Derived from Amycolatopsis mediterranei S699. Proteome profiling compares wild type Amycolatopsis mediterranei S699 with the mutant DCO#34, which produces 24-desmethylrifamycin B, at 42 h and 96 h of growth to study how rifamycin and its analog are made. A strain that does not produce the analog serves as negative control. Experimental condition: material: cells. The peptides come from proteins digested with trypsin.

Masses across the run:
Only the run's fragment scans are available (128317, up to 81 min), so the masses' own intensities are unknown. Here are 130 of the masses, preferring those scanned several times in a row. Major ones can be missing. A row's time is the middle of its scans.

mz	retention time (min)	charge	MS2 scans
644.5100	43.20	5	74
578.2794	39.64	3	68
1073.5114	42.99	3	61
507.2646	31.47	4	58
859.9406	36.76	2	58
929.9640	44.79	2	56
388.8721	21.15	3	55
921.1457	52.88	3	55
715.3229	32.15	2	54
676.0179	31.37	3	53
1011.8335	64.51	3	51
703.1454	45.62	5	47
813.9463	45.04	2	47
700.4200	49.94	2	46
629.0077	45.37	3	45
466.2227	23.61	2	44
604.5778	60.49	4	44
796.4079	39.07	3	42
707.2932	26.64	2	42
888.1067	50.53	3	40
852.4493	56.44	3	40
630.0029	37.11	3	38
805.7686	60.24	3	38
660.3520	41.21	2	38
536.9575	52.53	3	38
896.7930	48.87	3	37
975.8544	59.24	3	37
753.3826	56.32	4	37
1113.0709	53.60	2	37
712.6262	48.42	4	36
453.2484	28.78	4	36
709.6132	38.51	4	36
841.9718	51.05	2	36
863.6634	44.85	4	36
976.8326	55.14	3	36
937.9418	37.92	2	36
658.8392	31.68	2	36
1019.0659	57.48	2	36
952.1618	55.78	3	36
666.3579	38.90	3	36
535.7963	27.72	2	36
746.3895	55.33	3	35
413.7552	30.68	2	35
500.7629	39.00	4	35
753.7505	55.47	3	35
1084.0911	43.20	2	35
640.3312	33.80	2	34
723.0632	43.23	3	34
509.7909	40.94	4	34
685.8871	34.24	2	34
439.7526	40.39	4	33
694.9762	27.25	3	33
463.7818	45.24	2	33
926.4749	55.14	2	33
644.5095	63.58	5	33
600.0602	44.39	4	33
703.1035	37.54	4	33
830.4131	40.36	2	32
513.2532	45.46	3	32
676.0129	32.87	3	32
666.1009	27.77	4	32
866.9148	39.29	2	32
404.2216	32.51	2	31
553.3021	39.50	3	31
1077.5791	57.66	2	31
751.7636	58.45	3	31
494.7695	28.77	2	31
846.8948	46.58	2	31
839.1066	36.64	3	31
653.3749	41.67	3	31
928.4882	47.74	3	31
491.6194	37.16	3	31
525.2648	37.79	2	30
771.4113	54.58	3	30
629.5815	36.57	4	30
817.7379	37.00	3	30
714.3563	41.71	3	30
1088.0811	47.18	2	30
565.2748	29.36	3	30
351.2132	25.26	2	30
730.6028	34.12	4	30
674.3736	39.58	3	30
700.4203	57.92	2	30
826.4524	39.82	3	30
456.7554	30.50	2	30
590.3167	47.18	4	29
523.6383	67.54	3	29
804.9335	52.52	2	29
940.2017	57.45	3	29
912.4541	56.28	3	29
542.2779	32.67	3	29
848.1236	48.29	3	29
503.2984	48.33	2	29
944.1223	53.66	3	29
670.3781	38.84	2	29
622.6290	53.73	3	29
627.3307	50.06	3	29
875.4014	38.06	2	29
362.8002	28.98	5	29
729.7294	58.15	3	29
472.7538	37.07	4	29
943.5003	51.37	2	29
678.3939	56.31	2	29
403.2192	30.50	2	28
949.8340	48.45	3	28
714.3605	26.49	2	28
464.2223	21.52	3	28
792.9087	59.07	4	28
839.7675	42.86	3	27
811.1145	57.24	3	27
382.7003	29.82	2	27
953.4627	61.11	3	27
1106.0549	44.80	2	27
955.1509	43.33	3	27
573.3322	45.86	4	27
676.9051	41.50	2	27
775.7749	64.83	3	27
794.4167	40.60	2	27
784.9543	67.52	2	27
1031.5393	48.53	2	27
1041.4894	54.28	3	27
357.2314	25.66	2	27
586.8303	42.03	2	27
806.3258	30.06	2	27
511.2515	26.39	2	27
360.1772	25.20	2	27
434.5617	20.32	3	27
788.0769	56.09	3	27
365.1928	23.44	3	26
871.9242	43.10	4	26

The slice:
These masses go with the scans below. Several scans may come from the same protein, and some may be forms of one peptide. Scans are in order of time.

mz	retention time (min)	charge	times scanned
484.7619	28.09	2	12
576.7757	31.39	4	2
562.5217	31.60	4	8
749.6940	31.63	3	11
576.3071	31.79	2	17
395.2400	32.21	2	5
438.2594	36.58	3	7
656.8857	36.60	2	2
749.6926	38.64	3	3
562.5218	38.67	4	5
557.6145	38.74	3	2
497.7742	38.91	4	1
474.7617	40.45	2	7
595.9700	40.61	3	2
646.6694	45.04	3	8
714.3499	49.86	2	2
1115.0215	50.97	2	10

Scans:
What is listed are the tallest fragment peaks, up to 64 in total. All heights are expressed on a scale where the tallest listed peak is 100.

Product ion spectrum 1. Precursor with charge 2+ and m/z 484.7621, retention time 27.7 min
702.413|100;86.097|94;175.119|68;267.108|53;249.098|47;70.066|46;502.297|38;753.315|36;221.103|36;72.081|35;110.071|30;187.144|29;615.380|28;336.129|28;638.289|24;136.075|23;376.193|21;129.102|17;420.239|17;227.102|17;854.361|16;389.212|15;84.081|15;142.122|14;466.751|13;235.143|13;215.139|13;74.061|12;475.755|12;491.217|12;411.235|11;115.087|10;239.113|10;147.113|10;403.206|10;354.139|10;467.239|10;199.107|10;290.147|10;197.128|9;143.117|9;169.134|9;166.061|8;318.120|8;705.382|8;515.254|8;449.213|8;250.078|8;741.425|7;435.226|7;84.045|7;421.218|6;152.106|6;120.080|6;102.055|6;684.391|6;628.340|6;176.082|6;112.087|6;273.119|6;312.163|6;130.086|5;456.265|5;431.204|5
Peptide call: EHSILVDR (near certain, 99%)
Protein: 4-hydroxyphenylpyruvate dioxygenase (RAM_41590, A0A9R0UDE8)
Fragment ions:
702.413: y6
86.097: imm. L/I
175.119: y1
267.108: b2
249.098: b2-H2O
502.297: y4
72.081: imm. V
110.071: imm. H
615.380: y5
336.129: b3-H2O
420.239: y7 2+
389.212: y3
475.755: precursor-H2O 2+
411.235: y7-H2O 2+
239.113: a2
354.139: b3
290.147: y2
449.213: b4-H2O
84.045: imm. E-H2O
102.055: a1
112.087: imm. R-NH3
273.119: y2-NH3
Another precursor seems to contribute: LTDFDSNR (2+, m/z 484.23): b2 215.139, y3 376.193, y4 491.217, y5 638.289, y6 753.315, y7 854.361

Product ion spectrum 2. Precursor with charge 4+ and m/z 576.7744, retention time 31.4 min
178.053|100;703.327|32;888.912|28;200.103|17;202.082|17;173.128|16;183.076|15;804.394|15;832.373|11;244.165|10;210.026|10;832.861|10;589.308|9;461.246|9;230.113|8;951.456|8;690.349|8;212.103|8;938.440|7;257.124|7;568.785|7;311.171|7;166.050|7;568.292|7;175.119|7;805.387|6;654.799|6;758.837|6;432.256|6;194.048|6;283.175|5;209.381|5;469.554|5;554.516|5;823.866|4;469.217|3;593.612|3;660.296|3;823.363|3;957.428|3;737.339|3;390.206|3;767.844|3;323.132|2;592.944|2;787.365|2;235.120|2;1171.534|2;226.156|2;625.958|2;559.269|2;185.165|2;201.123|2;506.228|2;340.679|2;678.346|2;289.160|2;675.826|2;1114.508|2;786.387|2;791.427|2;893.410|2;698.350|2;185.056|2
Peptide call: AQGATVLEEPHDVSD[+57.0215]EHGTVR (long shot, 35%); alternatively AQGATVLEEPHDVSDEH[+57.0215]GTVR (long shot, 15%); alternatively AQGATVLEEPHDVSDE[+57.0215]HGTVR (long shot, 10%); alternatively AQGATVLEEPH[+57.0215]DVSDEHGTVR (long shot, 5%)
Same sequence; the site is what is uncertain.
Protein: 4-hydroxyphenylpyruvate dioxygenase (RAM_41590, A0A9R0UDE8), if the peptide is right
Fragment ions under the best match:
703.327: y12 2+
888.912: y15 2+
200.103: b2
183.076: b2-NH3
832.373: y14 2+
230.113: GAT internal
212.103: GAT-H2O internal
938.440: y16 2+
257.124: b3
175.119: y1
654.799: y11 2+
758.837: y13-H2O 2+
432.256: y4
469.554: y12 3+ isotope
823.866: y14-NH3 2+
469.217: y12 3+
823.363: y14-H2O 2+
957.428: y8
767.844: y13 2+
592.944: y15 3+
1171.534: y10
625.958: y16 3+
340.679: y6-H2O 2+
698.350: y6

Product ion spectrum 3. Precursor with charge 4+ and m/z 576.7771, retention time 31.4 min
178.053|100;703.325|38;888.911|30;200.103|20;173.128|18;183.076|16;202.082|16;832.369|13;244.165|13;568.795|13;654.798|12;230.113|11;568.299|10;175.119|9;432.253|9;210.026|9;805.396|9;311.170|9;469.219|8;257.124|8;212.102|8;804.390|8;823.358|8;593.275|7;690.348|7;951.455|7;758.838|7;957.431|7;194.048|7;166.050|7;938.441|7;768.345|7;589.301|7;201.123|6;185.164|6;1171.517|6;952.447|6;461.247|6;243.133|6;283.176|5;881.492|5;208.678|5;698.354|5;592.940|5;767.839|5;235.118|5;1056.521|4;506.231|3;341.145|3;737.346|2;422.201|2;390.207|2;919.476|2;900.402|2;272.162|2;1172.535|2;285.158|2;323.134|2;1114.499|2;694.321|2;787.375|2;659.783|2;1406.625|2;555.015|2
Peptide call: AQGATVLEEPHDVSD[+57.0215]EHGTVR (toss-up, 50%); alternatively AQGATVLEEPH[+57.0215]DVSDEHGTVR (long shot, 10%); alternatively AQGATVLEEPHD[+57.0215]VSDEHGTVR (long shot, 5%)
Same sequence; the site is what is uncertain.
Protein: 4-hydroxyphenylpyruvate dioxygenase (RAM_41590, A0A9R0UDE8), if the peptide is right
Fragment ions under the best match:
703.325: y12 2+
888.911: y15 2+
200.103: b2
183.076: b2-NH3
832.369: y14 2+
654.798: y11 2+
230.113: GAT internal
175.119: y1
432.253: y4
469.219: y12 3+
257.124: b3
212.102: GAT-H2O internal
823.358: y14-H2O 2+
593.275: y15 3+ isotope
758.838: y13-H2O 2+
957.431: y8
938.441: y16 2+
768.345: y13 2+ isotope
1171.517: y10
698.354: y6
592.940: y15 3+
767.839: y13 2+
1056.521: y9
285.158: y5 2+
694.321: y12-H2O 2+

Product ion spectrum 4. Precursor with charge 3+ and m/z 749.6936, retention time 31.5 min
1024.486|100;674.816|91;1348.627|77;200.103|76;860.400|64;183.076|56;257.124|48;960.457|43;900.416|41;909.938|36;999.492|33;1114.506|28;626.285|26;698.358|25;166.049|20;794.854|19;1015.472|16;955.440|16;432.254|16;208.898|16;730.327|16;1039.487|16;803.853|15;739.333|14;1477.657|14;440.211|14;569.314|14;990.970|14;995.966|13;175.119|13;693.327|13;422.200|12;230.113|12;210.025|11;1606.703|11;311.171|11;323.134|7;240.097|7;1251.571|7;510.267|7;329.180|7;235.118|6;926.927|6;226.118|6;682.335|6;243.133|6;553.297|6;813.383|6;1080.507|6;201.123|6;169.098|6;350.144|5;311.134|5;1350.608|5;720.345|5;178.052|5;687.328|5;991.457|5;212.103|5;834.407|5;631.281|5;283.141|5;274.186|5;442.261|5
Peptide call: AQGATVLEEPHDVSDEHGTVR (near certain, 99%)
Protein: 4-hydroxyphenylpyruvate dioxygenase (RAM_41590, A0A9R0UDE8)
Fragment ions:
1024.486: y19 2+
674.816: y12 2+
1348.627: y12
200.103: b2
860.400: y15 2+
183.076: b2-NH3
257.124: b3
960.457: y17 2+
900.416: y8
909.938: y16 2+
999.492: y9
1114.506: y10
626.285: y11 2+
698.358: y6
794.854: y14-H2O 2+
1015.472: y19-H2O 2+
432.254: y4
730.327: y13-H2O 2+
803.853: y14 2+
739.333: y13 2+
1477.657: y13
569.314: y5
995.966: y18 2+
175.119: y1
230.113: GAT internal
1606.703: y14
240.097: b3-NH3
1251.571: y11
510.267: b6-H2O
329.180: GATV internal
235.118: PH internal
243.133: LE internal
813.383: y7
201.123: TV internal
350.144: PHD internal
311.134: b4-NH3
212.103: GAT-H2O internal
274.186: y2

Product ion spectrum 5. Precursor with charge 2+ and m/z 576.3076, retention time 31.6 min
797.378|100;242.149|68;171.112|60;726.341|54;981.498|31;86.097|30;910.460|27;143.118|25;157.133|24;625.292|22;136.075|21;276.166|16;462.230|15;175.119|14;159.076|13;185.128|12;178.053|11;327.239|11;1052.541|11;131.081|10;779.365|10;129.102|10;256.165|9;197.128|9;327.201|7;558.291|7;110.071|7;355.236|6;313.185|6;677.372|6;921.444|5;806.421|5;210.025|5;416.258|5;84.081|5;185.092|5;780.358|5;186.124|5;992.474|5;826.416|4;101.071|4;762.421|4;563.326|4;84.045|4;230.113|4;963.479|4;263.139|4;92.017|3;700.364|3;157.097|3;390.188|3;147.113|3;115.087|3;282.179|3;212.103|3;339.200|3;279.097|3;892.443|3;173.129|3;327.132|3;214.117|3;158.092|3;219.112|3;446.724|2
Peptide call: VAAIATYGETR (near certain, 99%)
Protein: 4-hydroxyphenylpyruvate dioxygenase (RAM_41590, A0A9R0UDE8)
Fragment ions:
797.378: y7
242.149: b3
171.112: b2
726.341: y6
981.498: y9
86.097: imm. L/I
910.460: y8
143.118: a2
157.133: AI-CO internal
625.292: y5
136.075: imm. Y
276.166: y2
462.230: y4
175.119: y1
185.128: AI internal
327.239: a4
1052.541: y10
779.365: y7-H2O
256.165: AAI internal
327.201: AAIA internal
355.236: b4
780.358: y7-NH3
84.045: imm. E-H2O
963.479: y9-H2O
390.188: y7-H2O 2+
892.443: y8-H2O
158.092: y1-NH3

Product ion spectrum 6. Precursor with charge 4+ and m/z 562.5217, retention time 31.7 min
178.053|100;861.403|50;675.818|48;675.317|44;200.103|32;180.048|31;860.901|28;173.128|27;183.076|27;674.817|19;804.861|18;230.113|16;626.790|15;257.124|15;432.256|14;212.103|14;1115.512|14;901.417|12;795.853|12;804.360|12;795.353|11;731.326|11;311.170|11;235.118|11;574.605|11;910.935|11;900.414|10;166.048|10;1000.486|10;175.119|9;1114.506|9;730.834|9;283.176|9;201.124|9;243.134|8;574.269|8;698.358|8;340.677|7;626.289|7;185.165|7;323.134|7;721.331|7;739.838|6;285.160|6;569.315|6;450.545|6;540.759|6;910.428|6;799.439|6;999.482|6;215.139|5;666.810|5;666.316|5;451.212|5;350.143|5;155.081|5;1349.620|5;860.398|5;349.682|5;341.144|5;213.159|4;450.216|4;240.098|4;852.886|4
The same neutral mass as scan 4, at another charge and at about the same time. The peaks in common include that scan's y5, y6, y8, y9, y10, y11 2+, y12 2+ and y15 2+.
Peptide call: AQGATVLEEPHDVSDEHGTVR (near certain, 99%)
Protein: 4-hydroxyphenylpyruvate dioxygenase (RAM_41590, A0A9R0UDE8)
Fragment ions:
200.103: b2
183.076: b2-NH3
674.817: y12 2+
230.113: GAT internal
257.124: b3
432.256: y4
212.103: GAT-H2O internal
901.417: y16-NH3 2+
900.414: y8
175.119: y1
1114.506: y10
698.358: y6
340.677: y6-H2O 2+
626.289: y11 2+
285.160: y5 2+
569.315: y5
999.482: y9
350.143: PHD internal
860.398: y15 2+
349.682: y6 2+
450.216: y12 3+
240.098: b3-NH3

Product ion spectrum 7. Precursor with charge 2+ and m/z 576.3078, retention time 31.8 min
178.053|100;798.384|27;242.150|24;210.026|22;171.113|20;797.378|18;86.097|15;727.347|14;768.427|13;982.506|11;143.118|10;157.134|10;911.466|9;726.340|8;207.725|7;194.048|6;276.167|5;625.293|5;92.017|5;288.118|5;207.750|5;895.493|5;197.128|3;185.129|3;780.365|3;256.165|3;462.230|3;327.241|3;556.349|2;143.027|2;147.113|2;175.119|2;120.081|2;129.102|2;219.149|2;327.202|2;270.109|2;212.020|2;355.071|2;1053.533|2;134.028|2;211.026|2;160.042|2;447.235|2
The same precursor as scan 5 and at about the same time. Shared peaks include that scan's b2, b3, y1, y2, y4, y5, y6 and y7.
Peptide call: VAAIATYGETR (near certain, 99%)
Protein: 4-hydroxyphenylpyruvate dioxygenase (RAM_41590, A0A9R0UDE8)
Fragment ions:
242.150: b3
171.113: b2
797.378: y7
86.097: imm. L/I
143.118: a2
726.340: y6
276.167: y2
625.293: y5
288.118: GET internal
256.165: AAI internal
462.230: y4
175.119: y1
327.202: AAIA internal
270.109: GET-H2O internal

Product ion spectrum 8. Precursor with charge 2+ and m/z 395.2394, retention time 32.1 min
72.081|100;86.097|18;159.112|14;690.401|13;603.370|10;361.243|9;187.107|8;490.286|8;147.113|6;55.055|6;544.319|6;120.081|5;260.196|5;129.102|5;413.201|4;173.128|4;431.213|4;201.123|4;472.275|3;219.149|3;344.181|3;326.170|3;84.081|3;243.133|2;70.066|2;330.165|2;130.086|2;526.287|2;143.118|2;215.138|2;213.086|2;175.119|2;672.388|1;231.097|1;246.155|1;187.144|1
Peptide call: VSIETLK (near certain, 99%)
Protein: 4-hydroxyphenylpyruvate dioxygenase (RAM_41590, A0A9R0UDE8)
Fragment ions:
72.081: imm. V
86.097: imm. L/I
159.112: a2
690.401: y6
603.370: y5
361.243: y3
187.107: b2
490.286: y4
147.113: y1
260.196: y2
129.102: y1-H2O
173.128: SI-CO internal
431.213: SIET internal
201.123: SI internal
472.275: y4-H2O
344.181: IET internal
326.170: IET-H2O internal
84.081: imm. K-NH3
243.133: IE internal
330.165: SIE internal
130.086: y1-NH3
215.138: TL internal
213.086: ET-H2O internal
672.388: y6-H2O
231.097: ET internal
187.144: TL-CO internal

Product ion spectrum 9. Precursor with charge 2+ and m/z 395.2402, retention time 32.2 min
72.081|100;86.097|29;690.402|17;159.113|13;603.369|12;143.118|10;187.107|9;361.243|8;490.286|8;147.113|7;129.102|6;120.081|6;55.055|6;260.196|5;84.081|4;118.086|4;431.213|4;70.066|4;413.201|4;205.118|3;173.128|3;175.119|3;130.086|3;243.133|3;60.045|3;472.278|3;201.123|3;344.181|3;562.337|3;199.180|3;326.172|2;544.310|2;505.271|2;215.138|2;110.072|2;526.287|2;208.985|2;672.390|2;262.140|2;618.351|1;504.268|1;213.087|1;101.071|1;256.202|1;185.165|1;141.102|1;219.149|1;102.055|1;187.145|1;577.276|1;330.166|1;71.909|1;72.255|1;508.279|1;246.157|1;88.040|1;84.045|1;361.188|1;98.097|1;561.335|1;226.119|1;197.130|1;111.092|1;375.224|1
The same precursor as scan 8 and at about the same time. Shared peaks include scan 8's b2, y1, y2, y3, y4, y5 and y6.
Peptide call: VSIETLK (near certain, 99%)
Protein: 4-hydroxyphenylpyruvate dioxygenase (RAM_41590, A0A9R0UDE8)
Fragment ions:
72.081: imm. V
86.097: imm. L/I
690.402: y6
159.113: a2
603.369: y5
187.107: b2
361.243: y3
490.286: y4
147.113: y1
129.102: y1-H2O
260.196: y2
84.081: imm. K-NH3
431.213: SIET internal
173.128: SI-CO internal
130.086: y1-NH3
243.133: IE internal
60.045: imm. S
472.278: y4-H2O
201.123: SI internal
344.181: IET internal
326.172: IET-H2O internal
215.138: TL internal
672.390: y6-H2O
102.055: imm. E
187.145: TL-CO internal
330.166: SIE internal
84.045: imm. E-H2O
197.130: TL-H2O internal

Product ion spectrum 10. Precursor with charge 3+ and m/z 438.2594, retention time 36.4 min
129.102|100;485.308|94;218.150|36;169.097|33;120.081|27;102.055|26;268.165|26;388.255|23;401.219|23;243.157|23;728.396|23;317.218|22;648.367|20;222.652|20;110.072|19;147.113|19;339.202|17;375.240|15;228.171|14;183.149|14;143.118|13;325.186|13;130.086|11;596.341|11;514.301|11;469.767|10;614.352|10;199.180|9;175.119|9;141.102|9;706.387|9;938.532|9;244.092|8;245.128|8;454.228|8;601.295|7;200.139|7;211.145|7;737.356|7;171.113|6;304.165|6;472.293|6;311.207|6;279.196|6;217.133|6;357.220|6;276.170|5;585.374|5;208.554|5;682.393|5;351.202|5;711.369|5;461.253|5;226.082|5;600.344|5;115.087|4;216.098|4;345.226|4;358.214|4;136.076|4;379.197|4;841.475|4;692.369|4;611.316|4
Peptide call: VKFPLNEPAVAK (near certain, 99%)
Protein: 4-hydroxyphenylpyruvate dioxygenase (RAM_41590, A0A9R0UDE8)
Fragment ions:
129.102: y1-H2O
485.308: y5
218.150: y2
169.097: PA internal
120.081: imm. F
102.055: imm. E
268.165: PAV internal
388.255: y4
243.157: y5 2+
728.396: y7
317.218: y3
147.113: y1
339.202: PAVA internal
375.240: b3
228.171: b2
143.118: AV-CO internal
325.186: PLN internal
130.086: y1-NH3
596.341: y6-H2O
469.767: y9 2+
614.352: y6
141.102: PA-CO internal
938.532: y9
244.092: NE internal
245.128: FP internal
454.228: PLNE internal
200.139: y2-H2O
211.145: b2-NH3
171.113: AV internal
472.293: b4
217.133: FP-CO internal
276.170: KF internal
585.374: b5
682.393: b6-NH3
711.369: y7-NH3
461.253: y9-NH3 2+
226.082: NE-H2O internal
216.098: NE-CO internal
358.214: b3-NH3
841.475: y8

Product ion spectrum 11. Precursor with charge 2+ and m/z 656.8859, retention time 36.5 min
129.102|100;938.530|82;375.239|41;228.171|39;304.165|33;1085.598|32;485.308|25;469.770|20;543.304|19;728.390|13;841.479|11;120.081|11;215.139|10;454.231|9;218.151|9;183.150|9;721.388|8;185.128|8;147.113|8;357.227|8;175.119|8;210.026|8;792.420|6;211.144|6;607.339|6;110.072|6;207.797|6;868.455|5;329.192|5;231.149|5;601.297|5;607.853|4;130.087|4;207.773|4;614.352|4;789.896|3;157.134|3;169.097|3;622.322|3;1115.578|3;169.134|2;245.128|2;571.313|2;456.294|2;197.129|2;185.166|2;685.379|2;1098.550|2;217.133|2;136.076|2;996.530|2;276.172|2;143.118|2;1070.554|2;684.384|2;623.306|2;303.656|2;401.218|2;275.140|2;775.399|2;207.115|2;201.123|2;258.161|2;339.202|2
Same neutral mass as scan 10, in a different charge state and at about the same time. The peaks in common include scan 10's y1, y2, y5, y6, y7, y8, y9 and y9 2+.
Peptide call: VKFPLNEPAVAK (near certain, 99%)
Protein: 4-hydroxyphenylpyruvate dioxygenase (RAM_41590, A0A9R0UDE8)
Fragment ions:
129.102: y1-H2O
938.530: y9
375.239: b3
228.171: b2
1085.598: y10
485.308: y5
469.770: y9 2+
543.304: y10 2+
728.390: y7
841.479: y8
120.081: imm. F
454.231: PLNE internal
218.151: y2
147.113: y1
357.227: b3-H2O
211.144: b2-NH3
130.087: y1-NH3
614.352: y6
169.097: PA internal
622.322: PLNEPA internal
245.128: FP internal
217.133: FP-CO internal
276.172: KF internal
201.123: y2-NH3
339.202: PAVA internal

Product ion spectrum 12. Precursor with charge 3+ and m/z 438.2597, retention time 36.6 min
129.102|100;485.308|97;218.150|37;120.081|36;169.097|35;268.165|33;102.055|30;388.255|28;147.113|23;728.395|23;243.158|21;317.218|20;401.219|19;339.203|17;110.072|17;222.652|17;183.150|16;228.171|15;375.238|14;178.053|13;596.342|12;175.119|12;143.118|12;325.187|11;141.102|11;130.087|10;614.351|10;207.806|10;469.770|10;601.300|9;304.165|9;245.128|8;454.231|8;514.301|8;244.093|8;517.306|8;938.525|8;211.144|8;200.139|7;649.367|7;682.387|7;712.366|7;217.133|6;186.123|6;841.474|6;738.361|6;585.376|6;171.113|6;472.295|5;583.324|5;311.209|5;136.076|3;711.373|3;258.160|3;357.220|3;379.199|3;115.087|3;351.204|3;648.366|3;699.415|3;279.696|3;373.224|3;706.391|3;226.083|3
Same neutral mass as scan 11, at another charge and at about the same time. Shared peaks include scan 11's y1, y2, y5, y6, y7, y8, y9 and y9 2+.
Peptide call: VKFPLNEPAVAK (near certain, 99%)
Protein: 4-hydroxyphenylpyruvate dioxygenase (RAM_41590, A0A9R0UDE8)
Fragment ions:
129.102: y1-H2O
485.308: y5
218.150: y2
120.081: imm. F
169.097: PA internal
268.165: PAV internal
102.055: imm. E
388.255: y4
147.113: y1
728.395: y7
243.158: y5 2+
317.218: y3
339.203: PAVA internal
228.171: b2
375.238: b3
596.342: y6-H2O
143.118: AV-CO internal
325.187: PLN internal
141.102: PA-CO internal
130.087: y1-NH3
614.351: y6
469.770: y9 2+
245.128: FP internal
454.231: PLNE internal
244.093: NE internal
938.525: y9
211.144: b2-NH3
200.139: y2-H2O
682.387: b6-NH3
217.133: FP-CO internal
841.474: y8
585.376: b5
171.113: AV internal
472.295: b4
711.373: y7-NH3
699.415: b6
373.224: KFP internal
226.083: NE-H2O internal

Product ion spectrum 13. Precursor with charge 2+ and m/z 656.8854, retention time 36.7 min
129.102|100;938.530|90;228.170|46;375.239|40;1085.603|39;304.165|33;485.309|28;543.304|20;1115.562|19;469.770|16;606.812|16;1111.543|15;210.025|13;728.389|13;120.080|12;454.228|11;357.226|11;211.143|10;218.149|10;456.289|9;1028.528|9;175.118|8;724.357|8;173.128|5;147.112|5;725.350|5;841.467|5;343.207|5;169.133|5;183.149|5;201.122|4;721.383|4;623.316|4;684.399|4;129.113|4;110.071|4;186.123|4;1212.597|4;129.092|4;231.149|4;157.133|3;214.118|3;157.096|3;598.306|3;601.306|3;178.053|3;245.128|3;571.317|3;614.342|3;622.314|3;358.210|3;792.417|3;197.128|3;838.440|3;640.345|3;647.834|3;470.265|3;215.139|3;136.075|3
The same neutral mass as scan 10, in a different charge state and at about the same time. Shared peaks include that scan's y1, y2, y5, y6, y7, y8, y9 and y9 2+.
Peptide call: VKFPLNEPAVAK (near certain, 99%)
Protein: 4-hydroxyphenylpyruvate dioxygenase (RAM_41590, A0A9R0UDE8)
Fragment ions:
129.102: y1-H2O
938.530: y9
228.170: b2
375.239: b3
1085.603: y10
485.309: y5
543.304: y10 2+
469.770: y9 2+
728.389: y7
120.080: imm. F
454.228: PLNE internal
357.226: b3-H2O
211.143: b2-NH3
218.149: y2
147.112: y1
841.467: y8
201.122: y2-NH3
245.128: FP internal
614.342: y6
622.314: PLNEPA internal
358.210: b3-NH3

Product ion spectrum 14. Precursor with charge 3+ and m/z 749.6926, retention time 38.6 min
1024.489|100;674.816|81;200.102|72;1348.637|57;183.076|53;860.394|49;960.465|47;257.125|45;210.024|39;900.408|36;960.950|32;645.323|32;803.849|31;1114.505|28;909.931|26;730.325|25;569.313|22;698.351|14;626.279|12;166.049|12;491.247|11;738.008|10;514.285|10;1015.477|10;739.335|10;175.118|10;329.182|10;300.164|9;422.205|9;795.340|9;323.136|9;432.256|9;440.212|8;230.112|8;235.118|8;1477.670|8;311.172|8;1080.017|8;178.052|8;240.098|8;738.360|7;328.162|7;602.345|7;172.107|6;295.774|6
The same neutral mass as scan 6, at another charge, but 7 min later. The peaks in common include scan 6's y4, y5, y6, y8, y10, y11 2+, y12 2+ and y15 2+.
Peptide call: AQGATVLEEPHDVSDEHGTVR (near certain, 99%)
Protein: 4-hydroxyphenylpyruvate dioxygenase (RAM_41590, A0A9R0UDE8)
Fragment ions:
1024.489: y19 2+
674.816: y12 2+
200.102: b2
1348.637: y12
183.076: b2-NH3
860.394: y15 2+
960.465: y17 2+
257.125: b3
900.408: y8
803.849: y14 2+
1114.505: y10
909.931: y16 2+
730.325: y13-H2O 2+
569.313: y5
698.351: y6
626.279: y11 2+
491.247: y9-H2O 2+
1015.477: y19-H2O 2+
739.335: y13 2+
175.118: y1
329.182: GATV internal
300.164: a4
795.340: y14-NH3 2+
432.256: y4
230.112: GAT internal
235.118: PH internal
1477.670: y13
1080.017: y20-NH3 2+
240.098: b3-NH3
328.162: b4
172.107: a2

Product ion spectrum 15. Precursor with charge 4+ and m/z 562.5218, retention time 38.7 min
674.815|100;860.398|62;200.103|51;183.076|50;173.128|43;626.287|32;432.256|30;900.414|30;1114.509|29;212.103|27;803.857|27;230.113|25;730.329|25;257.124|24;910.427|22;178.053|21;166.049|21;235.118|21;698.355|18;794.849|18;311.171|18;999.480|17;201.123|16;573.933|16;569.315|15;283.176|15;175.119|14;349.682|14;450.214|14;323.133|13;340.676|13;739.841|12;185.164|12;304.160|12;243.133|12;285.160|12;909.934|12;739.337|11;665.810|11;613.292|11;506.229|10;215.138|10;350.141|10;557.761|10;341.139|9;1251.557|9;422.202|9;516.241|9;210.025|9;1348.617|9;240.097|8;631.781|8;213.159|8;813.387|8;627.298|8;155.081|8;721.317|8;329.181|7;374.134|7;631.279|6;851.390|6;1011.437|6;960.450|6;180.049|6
Same precursor as scan 6, but 7 min later. Shared peaks include that scan's y6 2+, y8, y9, y10, y11 2+, y12 2+, y12 3+ and y15 2+.
Peptide call: AQGATVLEEPHDVSDEHGTVR (near certain, 99%)
Protein: 4-hydroxyphenylpyruvate dioxygenase (RAM_41590, A0A9R0UDE8)
Fragment ions:
674.815: y12 2+
860.398: y15 2+
200.103: b2
183.076: b2-NH3
173.128: TV-CO internal
626.287: y11 2+
432.256: y4
900.414: y8
1114.509: y10
212.103: GAT-H2O internal
803.857: y14 2+
230.113: GAT internal
730.329: y13-H2O 2+
257.124: b3
235.118: PH internal
698.355: y6
794.849: y14-H2O 2+
999.480: y9
201.123: TV internal
573.933: y15 3+
569.315: y5
175.119: y1
349.682: y6 2+
450.214: y12 3+
340.676: y6-H2O 2+
739.841: y13 2+ isotope
185.164: VL-CO internal
243.133: LE internal
285.160: y5 2+
909.934: y16 2+
739.337: y13 2+
665.810: b13-NH3 2+
215.138: LE-CO internal
557.761: y10 2+
1251.557: y11
1348.617: y12
240.097: b3-NH3
213.159: VL internal
813.387: y7
329.181: GATV internal
851.390: y15-H2O 2+
960.450: y17 2+

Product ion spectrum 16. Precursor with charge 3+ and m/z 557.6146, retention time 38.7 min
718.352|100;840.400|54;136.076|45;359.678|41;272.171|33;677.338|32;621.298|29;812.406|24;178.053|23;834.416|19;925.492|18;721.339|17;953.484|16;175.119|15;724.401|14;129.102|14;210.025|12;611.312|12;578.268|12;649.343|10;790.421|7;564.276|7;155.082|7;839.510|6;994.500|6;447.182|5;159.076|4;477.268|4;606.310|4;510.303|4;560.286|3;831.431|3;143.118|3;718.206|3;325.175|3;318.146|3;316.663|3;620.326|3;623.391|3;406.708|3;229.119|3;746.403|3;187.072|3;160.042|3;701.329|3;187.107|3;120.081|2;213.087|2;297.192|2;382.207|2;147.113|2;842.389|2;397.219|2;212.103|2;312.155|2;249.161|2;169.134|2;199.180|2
Peptide call: SRYNGVYLPGYEPR (near certain, 99%)
Protein: 4-hydroxyphenylpyruvate dioxygenase (RAM_41590, A0A9R0UDE8)
Fragment ions:
718.352: y6
840.400: b7
136.076: imm. Y
359.678: y6 2+
272.171: y2
677.338: b6
621.298: y5
812.406: a7
925.492: a8
953.484: b8
175.119: y1
578.268: b5
649.343: a6
564.276: y4
155.082: PG internal
994.500: y8
831.431: y7
318.146: PGY internal
701.329: y6-NH3

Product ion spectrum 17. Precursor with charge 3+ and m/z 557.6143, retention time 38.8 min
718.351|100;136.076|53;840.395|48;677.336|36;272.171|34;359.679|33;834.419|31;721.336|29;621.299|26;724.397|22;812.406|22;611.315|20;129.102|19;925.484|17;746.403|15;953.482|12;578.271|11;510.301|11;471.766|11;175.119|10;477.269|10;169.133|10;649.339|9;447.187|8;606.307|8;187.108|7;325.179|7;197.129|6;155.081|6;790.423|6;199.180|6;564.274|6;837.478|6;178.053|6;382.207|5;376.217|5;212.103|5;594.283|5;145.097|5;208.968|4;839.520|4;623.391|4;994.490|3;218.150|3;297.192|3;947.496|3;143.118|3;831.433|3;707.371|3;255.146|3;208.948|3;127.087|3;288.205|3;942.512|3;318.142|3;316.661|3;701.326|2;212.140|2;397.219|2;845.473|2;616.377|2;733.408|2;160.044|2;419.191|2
Same precursor as scan 16 and at about the same time. The peaks in common include scan 16's y1, y2, y4, y5, y6, y6 2+, y7 and y8.
Peptide call: SRYNGVYLPGYEPR (near certain, 99%)
Protein: 4-hydroxyphenylpyruvate dioxygenase (RAM_41590, A0A9R0UDE8)
Fragment ions:
718.351: y6
136.076: imm. Y
840.395: b7
677.336: b6
272.171: y2
359.679: y6 2+
621.299: y5
812.406: a7
925.484: a8
953.482: b8
578.271: b5
175.119: y1
649.339: a6
447.187: PGYE internal
155.081: PG internal
564.274: y4
994.490: y8
831.433: y7
255.146: y2-NH3
127.087: PG-CO internal
318.142: PGY internal
701.326: y6-NH3

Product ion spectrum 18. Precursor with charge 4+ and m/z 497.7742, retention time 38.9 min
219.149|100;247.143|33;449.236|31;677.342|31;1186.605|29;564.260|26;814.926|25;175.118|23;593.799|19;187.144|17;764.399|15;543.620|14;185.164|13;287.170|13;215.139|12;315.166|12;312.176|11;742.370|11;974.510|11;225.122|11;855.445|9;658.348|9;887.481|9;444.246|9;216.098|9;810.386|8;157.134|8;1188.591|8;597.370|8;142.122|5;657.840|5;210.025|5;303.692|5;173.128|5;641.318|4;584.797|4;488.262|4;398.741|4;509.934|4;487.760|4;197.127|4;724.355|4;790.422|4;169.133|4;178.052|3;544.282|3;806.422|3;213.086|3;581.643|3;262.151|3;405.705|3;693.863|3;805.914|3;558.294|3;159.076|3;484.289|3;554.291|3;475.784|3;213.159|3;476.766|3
Peptide call: FVITGGVKPDSPLLDHHR (near certain, 99%)
Protein: 4-hydroxyphenylpyruvate dioxygenase (RAM_41590, A0A9R0UDE8)
Fragment ions:
219.149: a2
247.143: b2
449.236: y3
677.342: y5
1186.605: y10
564.260: y4
814.926: y15 2+
175.118: y1
593.799: y10 2+
187.144: IT-CO internal
764.399: y14 2+
543.620: y15 3+
185.164: VI-CO internal
215.139: IT internal
315.166: TGGV internal
312.176: y2
974.510: y8
225.122: y3 2+
887.481: y7
444.246: y7 2+
216.098: TGG internal
657.840: y11 2+
584.797: y10-H2O 2+
488.262: y8 2+ isotope
509.934: y14 3+
487.760: y8 2+
197.127: IT-H2O internal
790.422: y6
806.422: y15-NH3 2+
213.086: PD internal
805.914: y15-H2O 2+
159.076: TG internal
213.159: VI internal

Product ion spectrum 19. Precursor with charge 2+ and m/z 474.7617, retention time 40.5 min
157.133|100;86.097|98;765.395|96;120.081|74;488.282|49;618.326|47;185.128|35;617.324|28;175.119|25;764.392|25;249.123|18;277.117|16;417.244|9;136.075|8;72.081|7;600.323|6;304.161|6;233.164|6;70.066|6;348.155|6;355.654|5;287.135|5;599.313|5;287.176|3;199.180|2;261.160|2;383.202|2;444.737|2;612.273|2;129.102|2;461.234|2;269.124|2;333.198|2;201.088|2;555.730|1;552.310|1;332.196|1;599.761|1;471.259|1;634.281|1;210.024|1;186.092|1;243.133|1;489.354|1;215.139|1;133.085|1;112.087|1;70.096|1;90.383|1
Peptide call: ALFEAIER (near certain, 99%)
Protein: 4-hydroxyphenylpyruvate dioxygenase (RAM_41590, A0A9R0UDE8)
Fragment ions:
157.133: a2
86.097: imm. L/I
120.081: imm. F
488.282: y4
185.128: b2
617.324: y5
175.119: y1
764.392: y6
249.123: FE-CO internal
277.117: FE internal
417.244: y3
304.161: y2
233.164: LF-CO internal
348.155: FEA internal
287.135: y2-NH3
599.313: y5-H2O
261.160: LF internal
461.234: b4
201.088: EA internal
332.196: b3
471.259: y4-NH3
243.133: IE internal
215.139: IE-CO internal
112.087: imm. R-NH3

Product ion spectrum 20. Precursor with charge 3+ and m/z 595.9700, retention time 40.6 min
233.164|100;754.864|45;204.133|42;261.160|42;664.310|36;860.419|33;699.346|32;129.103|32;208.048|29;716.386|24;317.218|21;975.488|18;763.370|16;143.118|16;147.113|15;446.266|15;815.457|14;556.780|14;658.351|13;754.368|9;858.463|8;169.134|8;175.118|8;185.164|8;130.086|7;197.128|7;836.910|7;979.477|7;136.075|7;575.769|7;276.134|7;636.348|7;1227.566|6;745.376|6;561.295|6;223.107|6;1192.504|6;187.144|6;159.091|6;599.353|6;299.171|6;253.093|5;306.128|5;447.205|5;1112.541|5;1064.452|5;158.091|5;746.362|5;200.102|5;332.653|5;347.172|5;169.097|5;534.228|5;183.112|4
Peptide call: LFQAVDHC[+57.0215]VGNVELGK (near certain, 99%)
Protein: 4-hydroxyphenylpyruvate dioxygenase (RAM_41590, A0A9R0UDE8)
Fragment ions:
233.164: a2
754.864: y14-NH3 2+
204.133: y2
261.160: b2
699.346: y13 2+
129.103: y1-H2O
716.386: y7
317.218: y3
975.488: y9
763.370: y14 2+
147.113: y1
446.266: y4
815.457: y8
556.780: y10 2+
754.368: y14-H2O 2+
130.086: y1-NH3
836.910: y15 2+
276.134: FQ internal
1227.566: y11
299.171: QAV internal
253.093: DH internal
1112.541: y10
200.102: QA internal
347.172: FQA internal

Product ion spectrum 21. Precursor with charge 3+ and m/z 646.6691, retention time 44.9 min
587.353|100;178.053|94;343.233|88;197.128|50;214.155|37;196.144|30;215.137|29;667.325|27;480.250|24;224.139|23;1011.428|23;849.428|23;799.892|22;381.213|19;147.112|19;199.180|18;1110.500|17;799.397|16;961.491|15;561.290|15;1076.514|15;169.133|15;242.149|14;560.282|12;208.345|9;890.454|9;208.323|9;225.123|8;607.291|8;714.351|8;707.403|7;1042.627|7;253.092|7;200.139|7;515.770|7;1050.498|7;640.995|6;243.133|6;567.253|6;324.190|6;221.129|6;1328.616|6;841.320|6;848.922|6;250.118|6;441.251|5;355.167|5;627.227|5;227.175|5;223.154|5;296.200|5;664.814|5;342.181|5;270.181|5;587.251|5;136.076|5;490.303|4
Peptide call: QLVGLVDHDASTDPFPVK (near certain, 99%)
Protein: 4-hydroxyphenylpyruvate dioxygenase (RAM_41590, A0A9R0UDE8)
Fragment ions:
587.353: y5
343.233: y3
197.128: PV internal
214.155: a2
667.325: b13-H2O 2+
480.250: b9-H2O 2+
224.139: b2-H2O
799.892: y15 2+ isotope
381.213: b4-NH3
147.112: y1
799.397: y15 2+
961.491: y9
1076.514: y10
169.133: PV-CO internal
242.149: b2
890.454: y8
225.123: b2-NH3
607.291: y11 2+
714.351: y13 2+
707.403: b7-H2O
253.092: DH internal
515.770: b10-H2O 2+
640.995: precursor-NH3 3+
324.190: b3-NH3
1328.616: y12
848.922: y16 2+
441.251: PFPV internal
664.814: y12 2+
342.181: PFP internal
270.181: LVG internal
490.303: y4

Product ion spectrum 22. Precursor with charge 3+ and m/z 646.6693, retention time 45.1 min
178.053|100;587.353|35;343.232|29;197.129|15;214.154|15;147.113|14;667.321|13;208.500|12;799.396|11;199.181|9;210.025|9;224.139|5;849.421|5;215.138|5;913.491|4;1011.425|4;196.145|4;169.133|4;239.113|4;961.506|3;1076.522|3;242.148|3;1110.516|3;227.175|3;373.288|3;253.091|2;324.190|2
Same precursor as scan 21 and at about the same time. The peaks in common include that scan's b2, y1, y3, y5, y9, y10 and y15 2+.
Peptide call: QLVGLVDHDASTDPFPVK (very likely, 90%)
Protein: 4-hydroxyphenylpyruvate dioxygenase (RAM_41590, A0A9R0UDE8)
Fragment ions:
587.353: y5
343.232: y3
197.129: PV internal
214.154: a2
147.113: y1
667.321: b13-H2O 2+
799.396: y15 2+
224.139: b2-H2O
169.133: PV-CO internal
961.506: y9
1076.522: y10
242.148: b2
253.091: DH internal
324.190: b3-NH3

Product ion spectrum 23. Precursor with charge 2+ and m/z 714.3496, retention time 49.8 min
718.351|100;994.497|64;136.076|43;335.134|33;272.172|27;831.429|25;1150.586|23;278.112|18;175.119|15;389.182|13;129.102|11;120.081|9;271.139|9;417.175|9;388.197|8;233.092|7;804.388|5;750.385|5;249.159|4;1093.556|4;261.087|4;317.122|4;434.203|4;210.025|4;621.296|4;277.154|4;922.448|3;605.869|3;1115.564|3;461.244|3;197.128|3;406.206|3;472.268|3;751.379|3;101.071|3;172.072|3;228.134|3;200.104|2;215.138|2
Compared with scan 17, this peptide measures about 243.14 Da lighter. The peaks in common include scan 17's y1, y2, y5, y6, y7 and y8. Moved by the same mass: that scan's b5 to 335.134 (b3 here), b6 to 434.203 (b4 here).
Peptide call: YNGVYLPGYEPR (near certain, 99%)
Protein: 4-hydroxyphenylpyruvate dioxygenase (RAM_41590, A0A9R0UDE8)
Fragment ions:
718.351: y6
994.497: y8
136.076: imm. Y
335.134: b3
272.172: y2
831.429: y7
1150.586: y10
278.112: b2
175.119: y1
271.139: NGV internal
417.175: b4-NH3
249.159: YL-CO internal
1093.556: y9
261.087: b2-NH3
317.122: b3-H2O
434.203: b4
621.296: y5
277.154: YL internal
406.206: a4
172.072: NG internal

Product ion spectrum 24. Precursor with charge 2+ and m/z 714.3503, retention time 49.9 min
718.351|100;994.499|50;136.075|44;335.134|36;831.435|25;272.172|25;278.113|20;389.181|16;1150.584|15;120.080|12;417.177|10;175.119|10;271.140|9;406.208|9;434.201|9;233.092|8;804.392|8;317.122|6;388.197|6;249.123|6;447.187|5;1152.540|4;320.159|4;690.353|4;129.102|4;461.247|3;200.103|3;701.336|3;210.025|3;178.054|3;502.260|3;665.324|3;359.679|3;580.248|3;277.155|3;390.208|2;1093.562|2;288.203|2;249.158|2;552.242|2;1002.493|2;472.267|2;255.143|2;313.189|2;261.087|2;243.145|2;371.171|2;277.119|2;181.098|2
Same precursor as scan 23 and at about the same time. Recurring here: that scan's b4, y1, y2, y6, y7, y8, y9 and y10.
Peptide call: YNGVYLPGYEPR (near certain, 99%)
Protein: 4-hydroxyphenylpyruvate dioxygenase (RAM_41590, A0A9R0UDE8)
Fragment ions:
718.351: y6
994.499: y8
136.075: imm. Y
335.134: b3
831.435: y7
272.172: y2
278.113: b2
1150.584: y10
417.177: b4-NH3
175.119: y1
271.140: NGV internal
406.208: a4
434.201: b4
317.122: b3-H2O
447.187: PGYE internal
320.159: GVY internal
359.679: y6 2+
277.155: YL internal
1093.562: y9
249.158: YL-CO internal
255.143: y2-NH3
261.087: b2-NH3

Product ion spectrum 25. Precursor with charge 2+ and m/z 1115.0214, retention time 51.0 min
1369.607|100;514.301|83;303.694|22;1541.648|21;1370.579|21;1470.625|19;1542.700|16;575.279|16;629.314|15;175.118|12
Peptide call: AAGVEFLATPDSYYDDPELR (very likely, 90%)
Protein: 4-hydroxyphenylpyruvate dioxygenase (RAM_41590, A0A9R0UDE8)
Fragment ions:
1369.607: y11
514.301: y4
1541.648: y13
1470.625: y12
575.279: b6
629.314: y5
175.118: y1

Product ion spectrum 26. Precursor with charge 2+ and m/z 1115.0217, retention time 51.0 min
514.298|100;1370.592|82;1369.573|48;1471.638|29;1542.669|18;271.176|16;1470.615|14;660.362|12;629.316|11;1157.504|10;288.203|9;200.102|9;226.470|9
The same precursor as scan 25 and at about the same time. Recurring here: that scan's y4, y5 and y12.
Peptide call: AAGVEFLATPDSYYDDPELR (very likely, 90%)
Protein: 4-hydroxyphenylpyruvate dioxygenase (RAM_41590, A0A9R0UDE8)
Fragment ions:
514.298: y4
1369.573: y11
271.176: y2-NH3
1470.615: y12
629.316: y5
1157.504: y9
288.203: y2
200.102: b3

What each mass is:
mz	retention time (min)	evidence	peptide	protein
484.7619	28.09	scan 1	EHSILVDR	4-hydroxyphenylpyruvate dioxygenase (A0A9R0UDE8)
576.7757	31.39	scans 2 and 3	AQGATVLEEPHDVSD[+57.0215]EHGTVR (uncertain)	4-hydroxyphenylpyruvate dioxygenase (A0A9R0UDE8), if the peptide is right
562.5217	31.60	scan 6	AQGATVLEEPHDVSDEHGTVR	4-hydroxyphenylpyruvate dioxygenase (A0A9R0UDE8)
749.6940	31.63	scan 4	AQGATVLEEPHDVSDEHGTVR	4-hydroxyphenylpyruvate dioxygenase (A0A9R0UDE8)
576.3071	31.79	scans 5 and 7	VAAIATYGETR	4-hydroxyphenylpyruvate dioxygenase (A0A9R0UDE8)
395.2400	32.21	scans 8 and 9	VSIETLK	4-hydroxyphenylpyruvate dioxygenase (A0A9R0UDE8)
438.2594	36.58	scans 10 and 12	VKFPLNEPAVAK	4-hydroxyphenylpyruvate dioxygenase (A0A9R0UDE8)
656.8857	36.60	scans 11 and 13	VKFPLNEPAVAK	4-hydroxyphenylpyruvate dioxygenase (A0A9R0UDE8)
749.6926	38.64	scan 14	AQGATVLEEPHDVSDEHGTVR	4-hydroxyphenylpyruvate dioxygenase (A0A9R0UDE8)
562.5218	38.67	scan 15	AQGATVLEEPHDVSDEHGTVR	4-hydroxyphenylpyruvate dioxygenase (A0A9R0UDE8)
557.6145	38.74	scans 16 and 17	SRYNGVYLPGYEPR	4-hydroxyphenylpyruvate dioxygenase (A0A9R0UDE8)
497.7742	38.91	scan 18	FVITGGVKPDSPLLDHHR	4-hydroxyphenylpyruvate dioxygenase (A0A9R0UDE8)
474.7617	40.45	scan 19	ALFEAIER	4-hydroxyphenylpyruvate dioxygenase (A0A9R0UDE8)
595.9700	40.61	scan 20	LFQAVDHC[+57.0215]VGNVELGK	4-hydroxyphenylpyruvate dioxygenase (A0A9R0UDE8)
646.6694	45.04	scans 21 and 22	QLVGLVDHDASTDPFPVK	4-hydroxyphenylpyruvate dioxygenase (A0A9R0UDE8)
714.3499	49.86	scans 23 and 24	YNGVYLPGYEPR	4-hydroxyphenylpyruvate dioxygenase (A0A9R0UDE8)
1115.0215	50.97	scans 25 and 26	AAGVEFLATPDSYYDDPELR	4-hydroxyphenylpyruvate dioxygenase (A0A9R0UDE8)

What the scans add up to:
- Scans 1, 4, 5, 6, 7, 8, 9, 10, 11, 12, 13, 14, 15, 16, 17, 18, 19, 20, 21, 22, 23, 24, 25 and 26: 12 peptides of 4-hydroxyphenylpyruvate dioxygenase (RAM_41590, A0A9R0UDE8). These scans cover residues 21-38, 90-107, 132-163, 170-183, 197-212, 256-267, 303-322, 330-344 and 384-391 of its 399 residues. Scans 2 and 3 may belong here too.